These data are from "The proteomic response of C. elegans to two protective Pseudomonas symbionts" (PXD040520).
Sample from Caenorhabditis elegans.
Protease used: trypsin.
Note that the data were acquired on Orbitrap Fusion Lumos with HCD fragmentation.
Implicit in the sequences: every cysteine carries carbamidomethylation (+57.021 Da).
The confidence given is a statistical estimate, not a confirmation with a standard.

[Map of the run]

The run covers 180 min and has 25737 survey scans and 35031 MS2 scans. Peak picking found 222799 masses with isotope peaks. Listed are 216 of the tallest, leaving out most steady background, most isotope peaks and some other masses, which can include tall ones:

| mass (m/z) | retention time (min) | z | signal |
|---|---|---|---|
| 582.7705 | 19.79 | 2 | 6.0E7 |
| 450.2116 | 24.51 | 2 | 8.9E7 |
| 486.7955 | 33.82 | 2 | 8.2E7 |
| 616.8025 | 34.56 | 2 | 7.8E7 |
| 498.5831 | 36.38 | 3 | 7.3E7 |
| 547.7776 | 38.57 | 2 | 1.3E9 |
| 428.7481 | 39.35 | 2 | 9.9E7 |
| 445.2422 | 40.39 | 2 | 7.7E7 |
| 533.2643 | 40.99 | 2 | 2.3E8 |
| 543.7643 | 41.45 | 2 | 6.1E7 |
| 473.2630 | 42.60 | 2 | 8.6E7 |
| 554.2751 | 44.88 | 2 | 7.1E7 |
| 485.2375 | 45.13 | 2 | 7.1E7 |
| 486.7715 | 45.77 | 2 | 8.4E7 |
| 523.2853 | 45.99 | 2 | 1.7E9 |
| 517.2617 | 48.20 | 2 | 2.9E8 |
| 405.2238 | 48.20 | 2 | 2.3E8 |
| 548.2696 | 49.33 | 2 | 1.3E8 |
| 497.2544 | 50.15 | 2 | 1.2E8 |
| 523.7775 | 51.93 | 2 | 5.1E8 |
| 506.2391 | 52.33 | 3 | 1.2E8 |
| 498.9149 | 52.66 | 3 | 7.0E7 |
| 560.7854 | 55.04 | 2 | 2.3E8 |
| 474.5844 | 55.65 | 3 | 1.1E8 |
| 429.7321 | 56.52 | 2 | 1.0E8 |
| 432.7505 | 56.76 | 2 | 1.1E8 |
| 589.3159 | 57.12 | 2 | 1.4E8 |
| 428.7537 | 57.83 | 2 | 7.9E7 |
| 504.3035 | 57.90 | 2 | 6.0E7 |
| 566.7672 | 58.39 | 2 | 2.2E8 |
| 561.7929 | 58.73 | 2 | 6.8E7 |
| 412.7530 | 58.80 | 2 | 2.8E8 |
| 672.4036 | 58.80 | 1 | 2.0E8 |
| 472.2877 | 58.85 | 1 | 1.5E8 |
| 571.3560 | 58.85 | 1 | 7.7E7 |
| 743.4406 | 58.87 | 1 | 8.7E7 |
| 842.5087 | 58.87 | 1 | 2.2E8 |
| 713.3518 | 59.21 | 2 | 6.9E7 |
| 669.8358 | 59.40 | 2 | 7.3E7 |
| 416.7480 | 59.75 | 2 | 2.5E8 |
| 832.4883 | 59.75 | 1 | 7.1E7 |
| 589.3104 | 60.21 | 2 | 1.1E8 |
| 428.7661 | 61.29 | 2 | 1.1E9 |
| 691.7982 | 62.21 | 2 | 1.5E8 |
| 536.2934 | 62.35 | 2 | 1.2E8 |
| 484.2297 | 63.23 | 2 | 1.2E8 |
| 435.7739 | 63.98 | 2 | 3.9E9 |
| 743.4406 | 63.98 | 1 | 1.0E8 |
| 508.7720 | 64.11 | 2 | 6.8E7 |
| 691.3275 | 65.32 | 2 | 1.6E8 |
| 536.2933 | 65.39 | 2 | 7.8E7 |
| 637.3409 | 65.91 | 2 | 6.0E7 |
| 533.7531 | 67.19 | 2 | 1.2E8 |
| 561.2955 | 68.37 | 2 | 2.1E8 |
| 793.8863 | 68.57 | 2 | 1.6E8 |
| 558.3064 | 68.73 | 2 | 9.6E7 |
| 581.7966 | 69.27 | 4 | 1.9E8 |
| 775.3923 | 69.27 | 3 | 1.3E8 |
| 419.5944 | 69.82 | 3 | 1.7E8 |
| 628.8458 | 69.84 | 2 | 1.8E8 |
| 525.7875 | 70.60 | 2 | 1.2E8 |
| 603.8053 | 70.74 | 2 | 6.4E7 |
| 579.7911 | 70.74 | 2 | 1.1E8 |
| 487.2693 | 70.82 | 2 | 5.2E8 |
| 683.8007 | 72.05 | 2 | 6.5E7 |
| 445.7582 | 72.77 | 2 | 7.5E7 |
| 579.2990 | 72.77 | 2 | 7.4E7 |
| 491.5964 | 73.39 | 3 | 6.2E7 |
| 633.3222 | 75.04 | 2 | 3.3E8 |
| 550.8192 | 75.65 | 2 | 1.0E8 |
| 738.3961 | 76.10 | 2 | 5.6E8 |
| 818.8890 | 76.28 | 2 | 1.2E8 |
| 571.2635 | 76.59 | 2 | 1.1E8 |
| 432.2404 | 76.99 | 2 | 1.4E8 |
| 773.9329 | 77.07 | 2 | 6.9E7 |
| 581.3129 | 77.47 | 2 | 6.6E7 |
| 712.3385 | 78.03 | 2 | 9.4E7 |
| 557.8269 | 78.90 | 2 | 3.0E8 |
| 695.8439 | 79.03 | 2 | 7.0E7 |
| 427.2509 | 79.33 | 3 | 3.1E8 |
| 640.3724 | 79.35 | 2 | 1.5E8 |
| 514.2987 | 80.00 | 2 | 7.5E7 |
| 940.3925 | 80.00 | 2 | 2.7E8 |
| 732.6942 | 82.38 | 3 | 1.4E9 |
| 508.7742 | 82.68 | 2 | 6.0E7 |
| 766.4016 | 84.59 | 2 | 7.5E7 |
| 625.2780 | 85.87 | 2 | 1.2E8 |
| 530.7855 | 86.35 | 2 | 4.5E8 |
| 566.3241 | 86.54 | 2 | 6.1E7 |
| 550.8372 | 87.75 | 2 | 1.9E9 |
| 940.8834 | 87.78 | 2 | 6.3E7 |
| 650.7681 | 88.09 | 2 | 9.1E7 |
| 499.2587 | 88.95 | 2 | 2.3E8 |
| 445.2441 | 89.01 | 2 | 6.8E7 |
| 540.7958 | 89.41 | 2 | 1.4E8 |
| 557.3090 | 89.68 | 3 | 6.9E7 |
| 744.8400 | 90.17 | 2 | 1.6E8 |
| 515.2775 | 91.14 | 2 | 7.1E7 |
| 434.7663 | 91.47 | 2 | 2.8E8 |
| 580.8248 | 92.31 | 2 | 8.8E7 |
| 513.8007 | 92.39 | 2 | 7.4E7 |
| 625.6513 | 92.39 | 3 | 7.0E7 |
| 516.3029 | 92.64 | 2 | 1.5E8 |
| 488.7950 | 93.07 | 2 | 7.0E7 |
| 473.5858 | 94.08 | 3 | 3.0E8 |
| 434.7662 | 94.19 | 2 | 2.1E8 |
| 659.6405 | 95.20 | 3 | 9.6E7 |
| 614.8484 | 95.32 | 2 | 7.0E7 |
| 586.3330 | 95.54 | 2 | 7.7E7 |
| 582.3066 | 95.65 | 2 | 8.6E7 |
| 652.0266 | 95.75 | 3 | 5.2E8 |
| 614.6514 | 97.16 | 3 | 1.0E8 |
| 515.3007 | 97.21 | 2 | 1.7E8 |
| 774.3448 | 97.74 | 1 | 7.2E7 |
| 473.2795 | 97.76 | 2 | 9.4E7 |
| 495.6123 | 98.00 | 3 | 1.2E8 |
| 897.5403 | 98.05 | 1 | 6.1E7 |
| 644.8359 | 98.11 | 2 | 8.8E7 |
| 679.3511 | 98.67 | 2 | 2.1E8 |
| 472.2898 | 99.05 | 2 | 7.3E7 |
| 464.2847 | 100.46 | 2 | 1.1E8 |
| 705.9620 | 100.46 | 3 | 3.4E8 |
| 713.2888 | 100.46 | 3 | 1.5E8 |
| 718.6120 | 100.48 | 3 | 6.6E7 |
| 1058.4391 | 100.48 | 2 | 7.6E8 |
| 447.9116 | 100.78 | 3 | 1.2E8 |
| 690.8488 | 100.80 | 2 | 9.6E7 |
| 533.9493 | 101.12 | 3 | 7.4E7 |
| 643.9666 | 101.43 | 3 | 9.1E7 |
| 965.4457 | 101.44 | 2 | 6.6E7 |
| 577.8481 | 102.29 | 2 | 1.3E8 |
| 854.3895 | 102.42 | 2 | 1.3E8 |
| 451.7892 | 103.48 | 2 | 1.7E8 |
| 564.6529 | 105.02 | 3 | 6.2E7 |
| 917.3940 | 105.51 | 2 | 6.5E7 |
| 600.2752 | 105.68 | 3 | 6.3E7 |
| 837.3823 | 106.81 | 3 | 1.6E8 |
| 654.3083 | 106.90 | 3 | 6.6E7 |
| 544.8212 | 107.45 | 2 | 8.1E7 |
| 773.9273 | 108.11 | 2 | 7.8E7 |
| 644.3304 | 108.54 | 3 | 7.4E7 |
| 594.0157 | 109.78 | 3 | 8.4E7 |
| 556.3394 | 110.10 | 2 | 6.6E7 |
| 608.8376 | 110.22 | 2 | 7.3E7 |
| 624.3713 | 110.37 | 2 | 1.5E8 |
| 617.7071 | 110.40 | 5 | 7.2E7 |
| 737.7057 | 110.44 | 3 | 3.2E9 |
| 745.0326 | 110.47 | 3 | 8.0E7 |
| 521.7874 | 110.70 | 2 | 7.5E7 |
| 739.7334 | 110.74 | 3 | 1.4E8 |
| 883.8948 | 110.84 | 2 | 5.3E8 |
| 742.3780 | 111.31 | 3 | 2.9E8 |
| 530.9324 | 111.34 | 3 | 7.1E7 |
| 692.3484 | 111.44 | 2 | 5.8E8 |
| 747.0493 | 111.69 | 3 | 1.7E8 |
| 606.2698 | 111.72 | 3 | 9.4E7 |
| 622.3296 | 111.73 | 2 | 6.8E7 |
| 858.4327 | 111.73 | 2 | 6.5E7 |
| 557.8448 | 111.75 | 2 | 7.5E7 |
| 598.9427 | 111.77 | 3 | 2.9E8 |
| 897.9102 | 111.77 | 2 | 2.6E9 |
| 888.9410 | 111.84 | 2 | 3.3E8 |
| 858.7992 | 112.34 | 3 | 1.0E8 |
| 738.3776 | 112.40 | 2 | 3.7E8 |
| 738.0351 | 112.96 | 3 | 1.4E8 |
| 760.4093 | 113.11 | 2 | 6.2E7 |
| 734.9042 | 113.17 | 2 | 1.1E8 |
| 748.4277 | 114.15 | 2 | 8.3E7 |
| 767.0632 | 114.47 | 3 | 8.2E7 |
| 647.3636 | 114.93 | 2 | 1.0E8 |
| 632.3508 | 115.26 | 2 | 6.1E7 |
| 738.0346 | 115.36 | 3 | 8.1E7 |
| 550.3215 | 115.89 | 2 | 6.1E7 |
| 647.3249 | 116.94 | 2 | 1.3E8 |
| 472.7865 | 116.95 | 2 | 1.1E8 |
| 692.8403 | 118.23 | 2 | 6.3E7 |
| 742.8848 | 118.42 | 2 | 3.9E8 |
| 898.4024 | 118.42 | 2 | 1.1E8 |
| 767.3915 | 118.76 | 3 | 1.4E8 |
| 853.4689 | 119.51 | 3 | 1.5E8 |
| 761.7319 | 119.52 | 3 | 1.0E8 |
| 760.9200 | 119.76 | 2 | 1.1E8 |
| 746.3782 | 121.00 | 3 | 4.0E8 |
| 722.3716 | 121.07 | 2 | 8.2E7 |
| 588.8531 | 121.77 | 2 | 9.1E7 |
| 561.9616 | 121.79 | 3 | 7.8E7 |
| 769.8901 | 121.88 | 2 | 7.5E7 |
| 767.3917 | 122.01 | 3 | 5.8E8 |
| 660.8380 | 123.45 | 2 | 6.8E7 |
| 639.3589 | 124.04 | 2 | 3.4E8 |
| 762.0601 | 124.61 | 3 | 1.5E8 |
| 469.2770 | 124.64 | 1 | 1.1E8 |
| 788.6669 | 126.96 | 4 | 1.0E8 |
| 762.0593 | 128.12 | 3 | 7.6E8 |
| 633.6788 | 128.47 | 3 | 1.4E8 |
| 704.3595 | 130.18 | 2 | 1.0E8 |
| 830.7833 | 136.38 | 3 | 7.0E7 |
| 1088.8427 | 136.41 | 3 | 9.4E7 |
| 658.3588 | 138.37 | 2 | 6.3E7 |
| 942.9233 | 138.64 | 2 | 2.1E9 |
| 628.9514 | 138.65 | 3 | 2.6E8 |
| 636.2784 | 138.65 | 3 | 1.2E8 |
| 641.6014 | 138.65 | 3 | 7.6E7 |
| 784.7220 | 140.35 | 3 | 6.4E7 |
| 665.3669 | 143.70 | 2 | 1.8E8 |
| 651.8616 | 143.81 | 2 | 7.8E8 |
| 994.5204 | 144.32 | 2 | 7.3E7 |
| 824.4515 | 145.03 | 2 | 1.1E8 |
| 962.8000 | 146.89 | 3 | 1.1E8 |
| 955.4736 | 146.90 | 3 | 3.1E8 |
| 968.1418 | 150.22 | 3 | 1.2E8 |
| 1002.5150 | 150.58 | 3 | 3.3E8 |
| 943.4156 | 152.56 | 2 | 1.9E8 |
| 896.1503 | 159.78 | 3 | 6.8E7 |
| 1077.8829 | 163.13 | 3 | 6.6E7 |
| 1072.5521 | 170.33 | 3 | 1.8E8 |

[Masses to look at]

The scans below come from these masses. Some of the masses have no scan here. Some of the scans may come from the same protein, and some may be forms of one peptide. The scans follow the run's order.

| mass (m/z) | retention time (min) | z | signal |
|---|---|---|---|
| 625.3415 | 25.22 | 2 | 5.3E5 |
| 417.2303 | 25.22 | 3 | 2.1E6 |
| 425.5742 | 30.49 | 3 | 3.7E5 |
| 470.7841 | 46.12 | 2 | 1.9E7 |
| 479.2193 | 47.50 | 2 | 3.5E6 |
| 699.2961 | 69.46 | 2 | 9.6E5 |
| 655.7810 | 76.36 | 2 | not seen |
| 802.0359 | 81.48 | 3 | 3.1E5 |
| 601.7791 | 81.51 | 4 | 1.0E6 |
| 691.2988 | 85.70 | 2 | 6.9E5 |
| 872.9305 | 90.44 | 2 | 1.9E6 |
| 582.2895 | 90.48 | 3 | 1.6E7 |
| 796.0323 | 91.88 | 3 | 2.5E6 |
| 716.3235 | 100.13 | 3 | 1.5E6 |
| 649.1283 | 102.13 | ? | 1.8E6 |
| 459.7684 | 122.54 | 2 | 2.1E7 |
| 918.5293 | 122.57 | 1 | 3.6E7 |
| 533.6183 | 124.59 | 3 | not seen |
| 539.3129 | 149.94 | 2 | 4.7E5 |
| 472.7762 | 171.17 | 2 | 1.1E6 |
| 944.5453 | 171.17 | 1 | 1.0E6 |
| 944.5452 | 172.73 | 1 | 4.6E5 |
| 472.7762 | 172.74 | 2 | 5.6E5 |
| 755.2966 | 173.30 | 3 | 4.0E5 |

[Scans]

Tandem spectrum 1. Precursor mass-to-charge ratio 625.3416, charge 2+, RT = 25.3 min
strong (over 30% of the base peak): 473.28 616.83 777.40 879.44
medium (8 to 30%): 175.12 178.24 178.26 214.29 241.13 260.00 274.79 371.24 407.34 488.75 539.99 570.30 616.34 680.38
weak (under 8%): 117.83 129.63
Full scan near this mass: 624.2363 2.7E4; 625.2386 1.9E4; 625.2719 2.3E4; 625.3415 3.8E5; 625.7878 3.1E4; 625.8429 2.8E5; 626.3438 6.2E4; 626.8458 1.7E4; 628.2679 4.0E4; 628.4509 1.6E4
Peak labels: 175.12 y1, 473.28 y5, 879.44 y9, 371.24 b3, 777.40 b7, 488.75 b10^2, 616.34 p-H2O^2, 616.83 p-NH3^2
Candidates:
* ITRPHGN[Deamidated]AGAVR: 85%
From: Large ribosomal subunit protein eL33 (rpl-35A, P49180)

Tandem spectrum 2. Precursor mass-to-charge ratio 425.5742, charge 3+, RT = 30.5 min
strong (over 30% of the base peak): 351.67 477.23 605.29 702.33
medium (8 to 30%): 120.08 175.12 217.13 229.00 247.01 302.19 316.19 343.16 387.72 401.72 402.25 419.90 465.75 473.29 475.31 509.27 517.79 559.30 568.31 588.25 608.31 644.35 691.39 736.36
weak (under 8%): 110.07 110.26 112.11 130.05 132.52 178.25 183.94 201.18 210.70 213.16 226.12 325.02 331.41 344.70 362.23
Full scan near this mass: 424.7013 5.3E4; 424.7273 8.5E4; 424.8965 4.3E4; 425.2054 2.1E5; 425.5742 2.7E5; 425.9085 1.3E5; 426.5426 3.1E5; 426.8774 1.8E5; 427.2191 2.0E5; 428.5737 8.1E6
Peak labels: 175.12 y1, 402.25 y4, 473.29 y5, 644.35 y7, 517.79 y10^2, 568.31 y11^2, 316.19 b5^2, 344.70 b6^2, 401.72 b7^2, 465.75 b9^2, 509.27 y10-NH3^2, 559.30 y11-H2O^2, 112.11 a1, 213.16 a2, 477.23 internal PHGNA, 110.07 immonium H
Candidates:
* [Delta:H(2)C(2)]-ITRPHGNAGAVR: 80%
From: Large ribosomal subunit protein eL33 (rpl-35A, P49180), if the peptide is right

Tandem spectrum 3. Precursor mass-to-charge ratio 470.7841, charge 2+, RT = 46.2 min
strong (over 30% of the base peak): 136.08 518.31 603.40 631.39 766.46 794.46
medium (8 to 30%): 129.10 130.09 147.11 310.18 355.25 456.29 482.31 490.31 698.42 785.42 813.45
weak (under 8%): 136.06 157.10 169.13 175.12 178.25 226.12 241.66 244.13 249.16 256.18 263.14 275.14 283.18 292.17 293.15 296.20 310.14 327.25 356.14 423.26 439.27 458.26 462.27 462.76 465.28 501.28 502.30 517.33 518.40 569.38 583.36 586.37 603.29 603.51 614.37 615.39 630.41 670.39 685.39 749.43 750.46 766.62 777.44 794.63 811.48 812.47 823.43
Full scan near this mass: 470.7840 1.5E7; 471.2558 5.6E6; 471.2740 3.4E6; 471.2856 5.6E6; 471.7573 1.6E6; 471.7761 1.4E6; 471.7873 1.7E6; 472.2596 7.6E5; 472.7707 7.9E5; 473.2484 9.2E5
Peak labels: 147.11 y1, 310.18 y2, 423.26 y3, 685.39 y5, 256.18 b2, 355.25 b3, 518.31 b4, 631.39 b5, 794.46 b6, 129.10 y1-H2O, 130.09 y1-NH3, 292.17 y2-H2O, 293.15 y2-NH3, 501.28 b4-NH3, 614.37 b5-NH3, 777.44 b6-NH3, 327.25 a3, 490.31 a4, 603.40 a5, 766.46 a6, 462.27 p-NH3^2, 263.14 internal VY, 136.08 immonium Y
Candidates:
* RVVYLYK: 99%
From: Large ribosomal subunit protein eL33 (rpl-35A, P49180)
Probable co-eluting peptide: GVDSTPPLR (2+), giving 157.10 b2, 175.12 y1, 482.31 y4, 583.36 y5, 670.39 y6, 785.42 y7

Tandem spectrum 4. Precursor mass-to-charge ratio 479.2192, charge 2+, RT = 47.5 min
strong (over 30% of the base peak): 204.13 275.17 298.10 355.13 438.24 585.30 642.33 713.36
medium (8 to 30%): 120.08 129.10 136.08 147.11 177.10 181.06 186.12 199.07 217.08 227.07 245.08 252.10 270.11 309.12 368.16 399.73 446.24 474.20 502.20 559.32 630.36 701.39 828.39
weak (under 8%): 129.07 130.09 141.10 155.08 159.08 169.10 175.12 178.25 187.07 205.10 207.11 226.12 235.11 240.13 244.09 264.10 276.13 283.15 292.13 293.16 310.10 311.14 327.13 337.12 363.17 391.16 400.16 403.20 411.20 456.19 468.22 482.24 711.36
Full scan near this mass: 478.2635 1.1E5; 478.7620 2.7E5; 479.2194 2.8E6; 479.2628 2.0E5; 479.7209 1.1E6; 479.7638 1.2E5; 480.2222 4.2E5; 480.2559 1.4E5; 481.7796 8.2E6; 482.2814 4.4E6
Peak labels: 147.11 y1, 204.13 y2, 275.17 y3, 438.24 y4, 585.30 y5, 293.16 y5^2, 642.33 y6, 713.36 y7, 828.39 y8, 245.08 b2, 129.10 y1-H2O, 130.09 y1-NH3, 186.12 y2-H2O, 227.07 b2-H2O, 298.10 b3-H2O, 355.13 b4-H2O, 502.20 b5-H2O, 217.08 a2, 129.07 internal AG, 159.08 internal DA-CO, 177.10 internal GF-CO, 187.07 internal DA, 205.10 internal GF, 207.11 internal YA-CO, 235.11 internal YA, 244.09 internal DAG, 276.13 internal AGF, 283.15 internal FY-CO, 292.13 internal YAG, 311.14 internal FY, 368.16 internal GFY, 391.16 internal DAGF, 120.08 immonium F, 136.08 immonium Y
Candidates:
* EDAGFYAGK: 99%
From: Large ribosomal subunit protein eL33 (rpl-35A, P49180)

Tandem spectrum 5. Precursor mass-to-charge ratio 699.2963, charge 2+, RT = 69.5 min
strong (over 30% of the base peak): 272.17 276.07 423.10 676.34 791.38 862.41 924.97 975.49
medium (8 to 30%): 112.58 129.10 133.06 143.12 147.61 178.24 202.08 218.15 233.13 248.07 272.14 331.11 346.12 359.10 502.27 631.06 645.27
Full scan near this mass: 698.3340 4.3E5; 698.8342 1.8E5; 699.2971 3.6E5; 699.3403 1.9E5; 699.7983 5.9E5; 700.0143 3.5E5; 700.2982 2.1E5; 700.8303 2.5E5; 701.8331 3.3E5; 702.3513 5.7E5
Peak labels: 218.15 y2, 676.34 y6, 791.38 y7, 862.41 y8, 975.49 y9, 276.07 b2, 423.10 b3, 359.10 b3-CH4SO, 248.07 a2, 346.12 internal CGQ
Candidates:
* DCM[Oxidation]IADCGQLKA: 99%
From: Peptidyl-prolyl cis-trans isomerase 3 (cyn-3, P52011)

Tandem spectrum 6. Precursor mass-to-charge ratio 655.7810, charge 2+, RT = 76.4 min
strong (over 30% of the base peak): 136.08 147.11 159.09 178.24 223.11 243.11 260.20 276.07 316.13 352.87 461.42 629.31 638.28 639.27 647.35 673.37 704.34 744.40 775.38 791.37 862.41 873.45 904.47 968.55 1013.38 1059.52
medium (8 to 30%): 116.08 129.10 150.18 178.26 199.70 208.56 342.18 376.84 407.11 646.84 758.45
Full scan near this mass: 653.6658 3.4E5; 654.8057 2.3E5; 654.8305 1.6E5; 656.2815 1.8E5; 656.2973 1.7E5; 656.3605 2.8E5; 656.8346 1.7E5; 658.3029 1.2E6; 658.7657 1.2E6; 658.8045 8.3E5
Peak labels: 147.11 y1, 260.20 y2, 791.37 y7, 904.47 y8, 276.07 b2, 407.11 b3, 129.10 y1-H2O
Candidates:
* DCMIADCGQLK: 99%
From: Peptidyl-prolyl cis-trans isomerase 3 (cyn-3, P52011)

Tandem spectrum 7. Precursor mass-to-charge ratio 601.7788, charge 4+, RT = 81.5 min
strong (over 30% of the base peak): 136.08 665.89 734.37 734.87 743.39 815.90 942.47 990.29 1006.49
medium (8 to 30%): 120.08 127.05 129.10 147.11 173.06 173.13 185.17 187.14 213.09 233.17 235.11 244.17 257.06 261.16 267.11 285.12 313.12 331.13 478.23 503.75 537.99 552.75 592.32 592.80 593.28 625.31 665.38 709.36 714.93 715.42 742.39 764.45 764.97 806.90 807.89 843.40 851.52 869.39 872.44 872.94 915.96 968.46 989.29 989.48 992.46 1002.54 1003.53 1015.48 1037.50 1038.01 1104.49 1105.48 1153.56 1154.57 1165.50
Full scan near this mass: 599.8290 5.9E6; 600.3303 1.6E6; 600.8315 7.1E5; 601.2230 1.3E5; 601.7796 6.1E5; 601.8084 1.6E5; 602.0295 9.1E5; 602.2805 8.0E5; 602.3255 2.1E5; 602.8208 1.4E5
Peak labels: 147.11 y1, 1006.49 y8, 503.75 y8^2, 1153.56 y9, 734.37 y12^2, 815.90 y13^2, 872.44 y14^2, 915.96 y15^2, 1037.50 y18^2, 173.06 b2, 331.13 b4, 129.10 y1-H2O, 806.90 y13-H2O^2, 313.12 b4-H2O, 478.23 internal YGEK, 120.08 immonium F, 136.08 immonium Y, 734.87 y12^2 isotope, 872.94 y14^2 isotope, 1038.01 y18^2 isotope, 1154.57 y9 isotope
Candidates:
* GN[Deamidated]GTGGESIYGEKFPDENFKEK: 90%
From: Peptidyl-prolyl cis-trans isomerase 3 (cyn-3, P52011) (or a close relative)

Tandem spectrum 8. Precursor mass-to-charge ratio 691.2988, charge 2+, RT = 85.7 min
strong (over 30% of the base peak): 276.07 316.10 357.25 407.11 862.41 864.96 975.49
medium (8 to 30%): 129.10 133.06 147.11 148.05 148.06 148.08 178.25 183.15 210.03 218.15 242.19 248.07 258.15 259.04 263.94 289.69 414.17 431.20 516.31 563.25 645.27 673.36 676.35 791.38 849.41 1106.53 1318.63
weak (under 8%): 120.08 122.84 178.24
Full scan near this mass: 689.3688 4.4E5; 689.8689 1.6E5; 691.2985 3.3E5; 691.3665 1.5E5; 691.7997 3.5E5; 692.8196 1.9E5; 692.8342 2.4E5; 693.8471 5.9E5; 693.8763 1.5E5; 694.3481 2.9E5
Against scan 5, the neutral mass is about 15.99 Da lighter. Shared peaks include that scan's b2, y2, y6, y7, y8 and y9. Shifted by that mass: scan 5's b3 to 407.11.
Peak labels: 218.15 y2, 516.31 y5, 676.35 y6, 791.38 y7, 862.41 y8, 975.49 y9, 1106.53 y10, 276.07 b2, 407.11 b3, 248.07 a2, 242.19 internal LK, 431.20 internal MIAD
Candidates:
* DCMIADCGQLKA: 99%
From: Peptidyl-prolyl cis-trans isomerase 3 (cyn-3, P52011)

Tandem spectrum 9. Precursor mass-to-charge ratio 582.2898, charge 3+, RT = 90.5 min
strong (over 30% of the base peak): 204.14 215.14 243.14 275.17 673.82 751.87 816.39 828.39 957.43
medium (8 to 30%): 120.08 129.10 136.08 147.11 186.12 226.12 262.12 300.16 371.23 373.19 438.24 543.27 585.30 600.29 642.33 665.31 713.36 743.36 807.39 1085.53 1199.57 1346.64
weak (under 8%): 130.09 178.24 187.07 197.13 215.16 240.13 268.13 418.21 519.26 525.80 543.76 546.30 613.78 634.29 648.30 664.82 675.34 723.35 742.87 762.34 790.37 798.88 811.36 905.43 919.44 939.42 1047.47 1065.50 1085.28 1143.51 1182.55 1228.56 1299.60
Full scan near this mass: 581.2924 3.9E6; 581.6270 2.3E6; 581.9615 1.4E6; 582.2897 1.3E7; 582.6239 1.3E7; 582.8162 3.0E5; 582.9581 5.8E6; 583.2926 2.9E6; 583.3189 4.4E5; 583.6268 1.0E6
Relative to scan 4, this peptide measures about 787.42 Da heavier. The peaks in common include scan 4's y1, y2, y3, y4, y5, y6, y7 and y8.
Peak labels: 147.11 y1, 204.14 y2, 275.17 y3, 438.24 y4, 585.30 y5, 642.33 y6, 713.36 y7, 828.39 y8, 957.43 y9, 1085.53 y10, 543.27 y10^2, 1199.57 y11, 600.29 y11^2, 1346.64 y12, 673.82 y12^2, 723.35 y13^2, 751.87 y14^2, 816.39 y15^2, 243.14 b2, 300.16 b3, 129.10 y1-H2O, 130.09 y1-NH3, 186.12 y2-H2O, 811.36 y8-NH3, 939.42 y9-H2O, 1182.55 y11-NH3, 664.82 y12-H2O^2, 665.31 y12-NH3^2, 742.87 y14-H2O^2, 743.36 y14-NH3^2, 807.39 y15-H2O^2, 543.76 b10-NH3^2, 215.14 a2, 187.07 internal EG, 262.12 internal FN, 418.21 internal GVFN, 519.26 internal FNKE, 120.08 immonium F, 136.08 immonium Y
Candidates:
* LEGVFNKEDAGFYAGK: 99%
From: Large ribosomal subunit protein eL33 (rpl-35A, P49180)

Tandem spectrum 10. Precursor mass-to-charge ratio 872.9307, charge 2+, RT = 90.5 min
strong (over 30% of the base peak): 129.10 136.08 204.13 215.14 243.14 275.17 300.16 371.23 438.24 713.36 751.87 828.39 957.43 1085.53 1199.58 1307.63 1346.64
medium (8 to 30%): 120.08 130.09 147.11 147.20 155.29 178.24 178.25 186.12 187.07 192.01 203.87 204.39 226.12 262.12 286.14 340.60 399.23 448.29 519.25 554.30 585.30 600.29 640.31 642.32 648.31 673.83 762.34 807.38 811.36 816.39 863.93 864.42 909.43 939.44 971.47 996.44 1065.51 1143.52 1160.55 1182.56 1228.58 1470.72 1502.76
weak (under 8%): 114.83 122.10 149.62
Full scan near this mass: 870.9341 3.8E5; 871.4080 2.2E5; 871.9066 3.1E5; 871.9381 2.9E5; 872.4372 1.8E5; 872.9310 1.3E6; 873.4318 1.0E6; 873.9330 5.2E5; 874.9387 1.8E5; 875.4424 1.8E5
Same neutral mass as scan 9, at another charge and at about the same time. Shared peaks include scan 9's y9, y10, y11, y11^2, y12, y12^2, y14^2 and y15^2.
Peak labels: 147.11 y1, 204.13 y2, 275.17 y3, 438.24 y4, 642.32 y6, 713.36 y7, 828.39 y8, 957.43 y9, 1085.53 y10, 1199.58 y11, 600.29 y11^2, 1346.64 y12, 673.83 y12^2, 751.87 y14^2, 816.39 y15^2, 243.14 b2, 300.16 b3, 399.23 b4, 1160.55 b11, 1307.63 b12, 129.10 y1-H2O, 130.09 y1-NH3, 186.12 y2-H2O, 811.36 y8-NH3, 1182.56 y11-NH3, 807.38 y15-H2O^2, 215.14 a2, 371.23 a4, 863.93 p-H2O^2, 864.42 p-NH3^2, 187.07 internal EG, 262.12 internal FN, 286.14 internal EGV, 519.25 internal FNKE, 120.08 immonium F, 136.08 immonium Y
Candidates:
* LEGVFNKEDAGFYAGK: 99%
From: Large ribosomal subunit protein eL33 (rpl-35A, P49180)

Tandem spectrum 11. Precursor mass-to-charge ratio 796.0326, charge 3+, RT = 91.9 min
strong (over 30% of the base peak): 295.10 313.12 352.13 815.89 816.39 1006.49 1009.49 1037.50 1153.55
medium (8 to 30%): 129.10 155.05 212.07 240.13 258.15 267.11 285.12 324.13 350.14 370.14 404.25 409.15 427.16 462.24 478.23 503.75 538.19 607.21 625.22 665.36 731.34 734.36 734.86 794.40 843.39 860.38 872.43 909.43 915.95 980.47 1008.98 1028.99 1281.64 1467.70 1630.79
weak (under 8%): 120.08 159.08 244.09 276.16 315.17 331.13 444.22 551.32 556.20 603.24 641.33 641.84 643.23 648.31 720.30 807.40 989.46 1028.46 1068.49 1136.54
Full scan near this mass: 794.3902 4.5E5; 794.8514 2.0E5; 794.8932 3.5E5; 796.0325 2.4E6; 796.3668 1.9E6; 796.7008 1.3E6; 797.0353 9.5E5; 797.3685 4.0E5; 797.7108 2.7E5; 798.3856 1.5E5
Relative to scan 7, this peptide measures about 18.01 Da lighter. The peaks in common include scan 7's y8, y8^2, y9, y12^2, y13^2, y14^2, y15^2 and y18^2. Shifted by that mass: scan 7's b2 to 155.05, b4 to 313.12.
Peak labels: 276.16 y2, 404.25 y3, 551.32 y4, 665.36 y5, 794.40 y6, 909.43 y7, 1006.49 y8, 503.75 y8^2, 1153.55 y9, 1281.64 y10, 641.33 y10^2, 1467.70 y12, 734.36 y12^2, 1630.79 y13, 815.89 y13^2, 872.43 y14^2, 915.95 y15^2, 980.47 y16^2, 1008.98 y17^2, 1037.50 y18^2, 155.05 b2, 212.07 b3, 313.12 b4, 370.14 b5, 427.16 b6, 556.20 b7, 643.23 b8, 129.10 y1-H2O, 258.15 y2-H2O, 989.46 y8-NH3, 1136.54 y9-NH3, 1028.99 y18-NH3^2, 295.10 b4-H2O, 352.13 b5-H2O, 409.15 b6-H2O, 538.19 b7-H2O, 625.22 b8-H2O, 285.12 a4, 159.08 internal GT, 244.09 internal EN, 315.17 internal GEK, 331.13 internal GGES, 350.14 internal YGE, 462.24 internal GEKF, 478.23 internal YGEK, 731.34 internal PDENFK, 120.08 immonium F, 641.84 y10^2 isotope, 734.86 y12^2 isotope, 816.39 y13^2 isotope, 1009.49 y17^2 isotope
Candidates:
* GN[Ammonia-loss]GTGGESIYGEKFPDENFKEK: 70%
From: Peptidyl-prolyl cis-trans isomerase 3 (cyn-3, P52011) (or a close relative), if the peptide is right

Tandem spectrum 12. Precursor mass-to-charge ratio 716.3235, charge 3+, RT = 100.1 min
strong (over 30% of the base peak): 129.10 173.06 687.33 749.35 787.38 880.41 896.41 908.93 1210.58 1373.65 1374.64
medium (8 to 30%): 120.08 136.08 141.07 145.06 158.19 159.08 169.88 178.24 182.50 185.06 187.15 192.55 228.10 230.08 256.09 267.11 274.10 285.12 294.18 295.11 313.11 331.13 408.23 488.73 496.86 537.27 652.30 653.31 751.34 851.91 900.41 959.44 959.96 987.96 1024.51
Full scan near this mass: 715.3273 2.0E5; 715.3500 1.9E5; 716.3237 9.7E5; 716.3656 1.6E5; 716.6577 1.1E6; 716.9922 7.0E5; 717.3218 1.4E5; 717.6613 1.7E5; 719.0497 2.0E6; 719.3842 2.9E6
Relative to scan 7, this peptide measures about 257.14 Da lighter. The peaks in common include that scan's b2 and b4. Moved by the same mass, divided by the ion's charge: scan 7's y8 to 749.35 (y6 here), y9 to 896.41 (y7 here), y13^2 to 687.33 (y11^2 here), y15^2 to 787.38 (y13^2 here), y18^2 to 908.93 (y16^2 here).
Peak labels: 294.18 y2, 408.23 y3, 537.27 y4, 652.30 y5, 749.35 y6, 896.41 y7, 1024.51 y8, 1210.58 y10, 1373.65 y11, 687.33 y11^2, 787.38 y13^2, 851.91 y14^2, 880.41 y15^2, 908.93 y16^2, 959.44 y17^2, 987.96 y18^2, 173.06 b2, 230.08 b3, 331.13 b4, 129.10 y1-H2O, 900.41 y16-NH3^2, 313.11 b4-H2O, 145.06 a2, 141.07 internal GT-H2O, 159.08 internal GT, 256.09 internal N[Deamidated]GT-H2O, 274.10 internal N[Deamidated]GT, 120.08 immonium F, 136.08 immonium Y, 1374.64 y11 isotope
Candidates:
* GN[Deamidated]GTGGESIYGEKFPDENFK: 95%
From: Peptidyl-prolyl cis-trans isomerase 3 (cyn-3, P52011) (or a close relative)

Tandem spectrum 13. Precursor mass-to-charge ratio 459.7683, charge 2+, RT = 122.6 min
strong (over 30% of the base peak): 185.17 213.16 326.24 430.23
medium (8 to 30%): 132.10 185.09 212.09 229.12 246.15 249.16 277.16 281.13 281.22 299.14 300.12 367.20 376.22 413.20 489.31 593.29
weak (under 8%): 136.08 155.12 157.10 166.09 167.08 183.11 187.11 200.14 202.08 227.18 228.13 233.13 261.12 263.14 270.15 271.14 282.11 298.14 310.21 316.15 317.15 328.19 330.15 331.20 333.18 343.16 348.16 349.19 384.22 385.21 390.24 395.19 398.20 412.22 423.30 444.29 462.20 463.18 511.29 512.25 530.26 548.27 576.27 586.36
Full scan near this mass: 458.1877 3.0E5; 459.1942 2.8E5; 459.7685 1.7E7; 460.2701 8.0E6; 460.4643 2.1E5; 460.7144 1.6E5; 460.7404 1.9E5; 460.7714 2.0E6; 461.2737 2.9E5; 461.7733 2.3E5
Peak labels: 132.10 y1, 246.15 y2, 333.18 y3, 430.23 y4, 593.29 y5, 213.16 b2, 326.24 b3, 489.31 b4, 586.36 b5, 228.13 y2-H2O, 229.12 y2-NH3, 316.15 y3-NH3, 412.22 y4-H2O, 413.20 y4-NH3, 576.27 y5-NH3, 185.17 a2, 157.10 internal PS-CO, 167.08 internal PS-H2O, 185.09 internal PS, 202.08 internal SN, 227.18 internal LL, 233.13 internal YP-CO, 249.16 internal LY-CO, 261.12 internal YP, 277.16 internal LY, 281.13 internal PSN-H2O, 299.14 internal PSN, 330.15 internal YPS-H2O, 348.16 internal YPS, 390.24 internal LLY, 462.20 internal YPSN, 136.08 immonium Y
Candidates:
* VLLYPSNI: 99%
From: Large ribosomal subunit protein eL33 (rpl-35A, P49180)

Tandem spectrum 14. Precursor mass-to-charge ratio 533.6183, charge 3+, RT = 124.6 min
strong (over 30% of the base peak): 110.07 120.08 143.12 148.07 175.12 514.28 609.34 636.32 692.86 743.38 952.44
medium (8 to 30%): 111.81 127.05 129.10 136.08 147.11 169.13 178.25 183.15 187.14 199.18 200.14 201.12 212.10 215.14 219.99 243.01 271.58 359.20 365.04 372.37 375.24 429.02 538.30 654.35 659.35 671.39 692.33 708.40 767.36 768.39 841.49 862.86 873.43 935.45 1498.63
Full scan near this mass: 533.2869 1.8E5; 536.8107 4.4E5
Peak labels: 175.12 y1, 375.24 y3, 538.30 y4, 609.34 y5, 708.40 y6, 636.32 y11^2, 692.86 y12^2, 743.38 y13^2, 215.14 b2, 873.43 b8-H2O, 187.14 a2, 136.08 immonium Y
Candidates:
* LTLEDPVTVAYISR, carrying a sodium ion in place of a proton (+21.982 Da) at an undetermined site: 90%
From: Proteasome subunit alpha type-7 (pas-4, Q95005)

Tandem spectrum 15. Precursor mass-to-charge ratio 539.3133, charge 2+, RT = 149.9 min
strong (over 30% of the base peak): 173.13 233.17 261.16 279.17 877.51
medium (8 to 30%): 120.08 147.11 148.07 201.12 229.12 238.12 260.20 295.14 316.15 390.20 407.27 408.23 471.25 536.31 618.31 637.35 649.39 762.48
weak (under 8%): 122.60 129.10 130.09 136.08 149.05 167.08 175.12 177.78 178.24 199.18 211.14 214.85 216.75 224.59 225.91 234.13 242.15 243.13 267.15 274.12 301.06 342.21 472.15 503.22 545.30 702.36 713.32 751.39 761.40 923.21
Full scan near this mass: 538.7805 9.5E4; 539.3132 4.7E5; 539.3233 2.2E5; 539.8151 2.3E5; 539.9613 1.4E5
Peak labels: 147.11 y1, 260.20 y2, 407.27 y3, 536.31 y4, 649.39 y5, 762.48 y6, 877.51 y7, 201.12 b2, 316.15 b3, 129.10 y1-H2O, 130.09 y1-NH3, 173.13 a2, 229.12 internal ID, 233.17 internal FL-CO, 243.13 internal LE, 261.16 internal FL, 342.21 internal IDL, 390.20 internal LEF, 471.25 internal DLLE, 120.08 immonium F
Candidates:
* SIDLLEFLK: 99%
From: Lipoprotein (CELE_Y43F8A.2, Q9U2G6)

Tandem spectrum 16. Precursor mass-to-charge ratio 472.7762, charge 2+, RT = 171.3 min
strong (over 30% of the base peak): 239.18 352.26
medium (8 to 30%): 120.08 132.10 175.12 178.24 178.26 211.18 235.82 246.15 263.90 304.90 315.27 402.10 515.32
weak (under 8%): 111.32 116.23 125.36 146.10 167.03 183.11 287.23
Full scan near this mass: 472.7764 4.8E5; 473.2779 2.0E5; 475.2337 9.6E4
Against scan 13, this peptide measures about 26.02 Da heavier. Shared peaks include that scan's y1 and y2. Moved by the same mass: that scan's b2 to 239.18, b3 to 352.26, b4 to 515.32.
Peak labels: 132.10 y1, 246.15 y2, 239.18 b2, 352.26 b3, 515.32 b4, 211.18 a2
Candidates:
* [Delta:H(2)C(2)]-VLLYPSNI: 90%
From: Large ribosomal subunit protein eL33 (rpl-35A, P49180)

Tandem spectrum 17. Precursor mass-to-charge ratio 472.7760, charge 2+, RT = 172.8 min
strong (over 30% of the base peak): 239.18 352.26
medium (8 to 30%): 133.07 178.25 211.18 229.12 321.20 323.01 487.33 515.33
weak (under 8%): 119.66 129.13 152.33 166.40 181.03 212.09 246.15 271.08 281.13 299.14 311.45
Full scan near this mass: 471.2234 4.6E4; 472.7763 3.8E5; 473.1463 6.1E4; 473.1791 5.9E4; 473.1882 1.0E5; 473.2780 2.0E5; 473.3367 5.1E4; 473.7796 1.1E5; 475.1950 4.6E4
The same precursor as scan 16, but 2 min later. Shared peaks include that scan's b2, b3, b4 and y2.
Peak labels: 246.15 y2, 239.18 b2, 352.26 b3, 515.33 b4, 229.12 y2-NH3, 211.18 a2, 487.33 a4, 281.13 internal PSN-H2O, 299.14 internal PSN
Candidates:
* [Delta:H(2)C(2)]-VLLYPSNI: 90%
From: Large ribosomal subunit protein eL33 (rpl-35A, P49180)

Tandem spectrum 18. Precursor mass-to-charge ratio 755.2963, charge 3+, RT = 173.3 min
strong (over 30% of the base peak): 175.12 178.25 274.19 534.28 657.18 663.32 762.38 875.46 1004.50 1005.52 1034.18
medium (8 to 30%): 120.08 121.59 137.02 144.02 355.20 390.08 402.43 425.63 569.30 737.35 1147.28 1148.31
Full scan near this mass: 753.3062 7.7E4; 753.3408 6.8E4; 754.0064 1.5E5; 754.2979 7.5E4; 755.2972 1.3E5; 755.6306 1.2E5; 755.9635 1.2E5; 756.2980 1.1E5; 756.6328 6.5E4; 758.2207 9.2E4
Peak labels: nothing assigned
Candidates: no confident match

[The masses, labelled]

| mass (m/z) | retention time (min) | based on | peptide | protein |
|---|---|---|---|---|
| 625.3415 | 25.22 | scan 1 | ITRPHGN[Deamidated]AGAVR | rpl-35A |
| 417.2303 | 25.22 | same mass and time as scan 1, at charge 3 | ITRPHGN[Deamidated]AGAVR | rpl-35A |
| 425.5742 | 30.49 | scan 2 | [Delta:H(2)C(2)]-ITRPHGNAGAVR (uncertain) | rpl-35A, if the peptide is right |
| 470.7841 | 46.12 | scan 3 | RVVYLYK | rpl-35A |
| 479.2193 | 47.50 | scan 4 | EDAGFYAGK | rpl-35A |
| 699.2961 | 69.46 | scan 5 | DCM[Oxidation]IADCGQLKA | cyn-3 |
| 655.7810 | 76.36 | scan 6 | DCMIADCGQLK | cyn-3 |
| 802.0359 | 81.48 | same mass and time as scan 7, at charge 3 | GN[Deamidated]GTGGESIYGEKFPDENFKEK | cyn-3 (or a close relative) |
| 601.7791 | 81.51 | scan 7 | GN[Deamidated]GTGGESIYGEKFPDENFKEK | cyn-3 (or a close relative) |
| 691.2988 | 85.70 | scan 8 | DCMIADCGQLKA | cyn-3 |
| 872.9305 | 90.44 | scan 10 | LEGVFNKEDAGFYAGK | rpl-35A |
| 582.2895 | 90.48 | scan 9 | LEGVFNKEDAGFYAGK | rpl-35A |
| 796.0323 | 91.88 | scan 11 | GN[Ammonia-loss]GTGGESIYGEKFPDENFKEK (uncertain) | cyn-3 (or a close relative), if the peptide is right |
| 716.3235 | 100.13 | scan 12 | GN[Deamidated]GTGGESIYGEKFPDENFK | cyn-3 (or a close relative) |
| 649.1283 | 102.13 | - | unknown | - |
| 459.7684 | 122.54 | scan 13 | VLLYPSNI | rpl-35A |
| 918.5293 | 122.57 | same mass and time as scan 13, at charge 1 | VLLYPSNI | rpl-35A |
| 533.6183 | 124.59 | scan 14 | LTLEDPVTVAYISR with a sodium ion in place of a proton (+21.982 Da); the site is not settled | pas-4 |
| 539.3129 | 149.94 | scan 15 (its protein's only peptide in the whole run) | SIDLLEFLK | Lipoprotein (Q9U2G6) (rests on one peptide) |
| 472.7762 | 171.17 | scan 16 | [Delta:H(2)C(2)]-VLLYPSNI | rpl-35A |
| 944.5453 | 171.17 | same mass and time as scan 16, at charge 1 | [Delta:H(2)C(2)]-VLLYPSNI | rpl-35A |
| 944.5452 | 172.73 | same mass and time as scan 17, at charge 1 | [Delta:H(2)C(2)]-VLLYPSNI | rpl-35A |
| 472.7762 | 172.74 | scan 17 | [Delta:H(2)C(2)]-VLLYPSNI | rpl-35A |
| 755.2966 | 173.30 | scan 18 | unknown | - |

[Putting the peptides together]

- Scans 1, 3, 4, 9, 10, 13, 16 and 17: 5 peptides of Large ribosomal subunit protein eL33 (rpl-35A, P49180). These scans cover residues 43-65, 88-99 and 117-124 of its 124 residues. Scan 2 may belong here too.
- Scans 5, 6, 7, 8 and 12: 4 peptides of Peptidyl-prolyl cis-trans isomerase 3 (cyn-3, P52011). These scans cover residues 77-98 and 162-173 of its 173 residues. 2 of the peptides could also come from a close relative. Scan 11 may belong here too.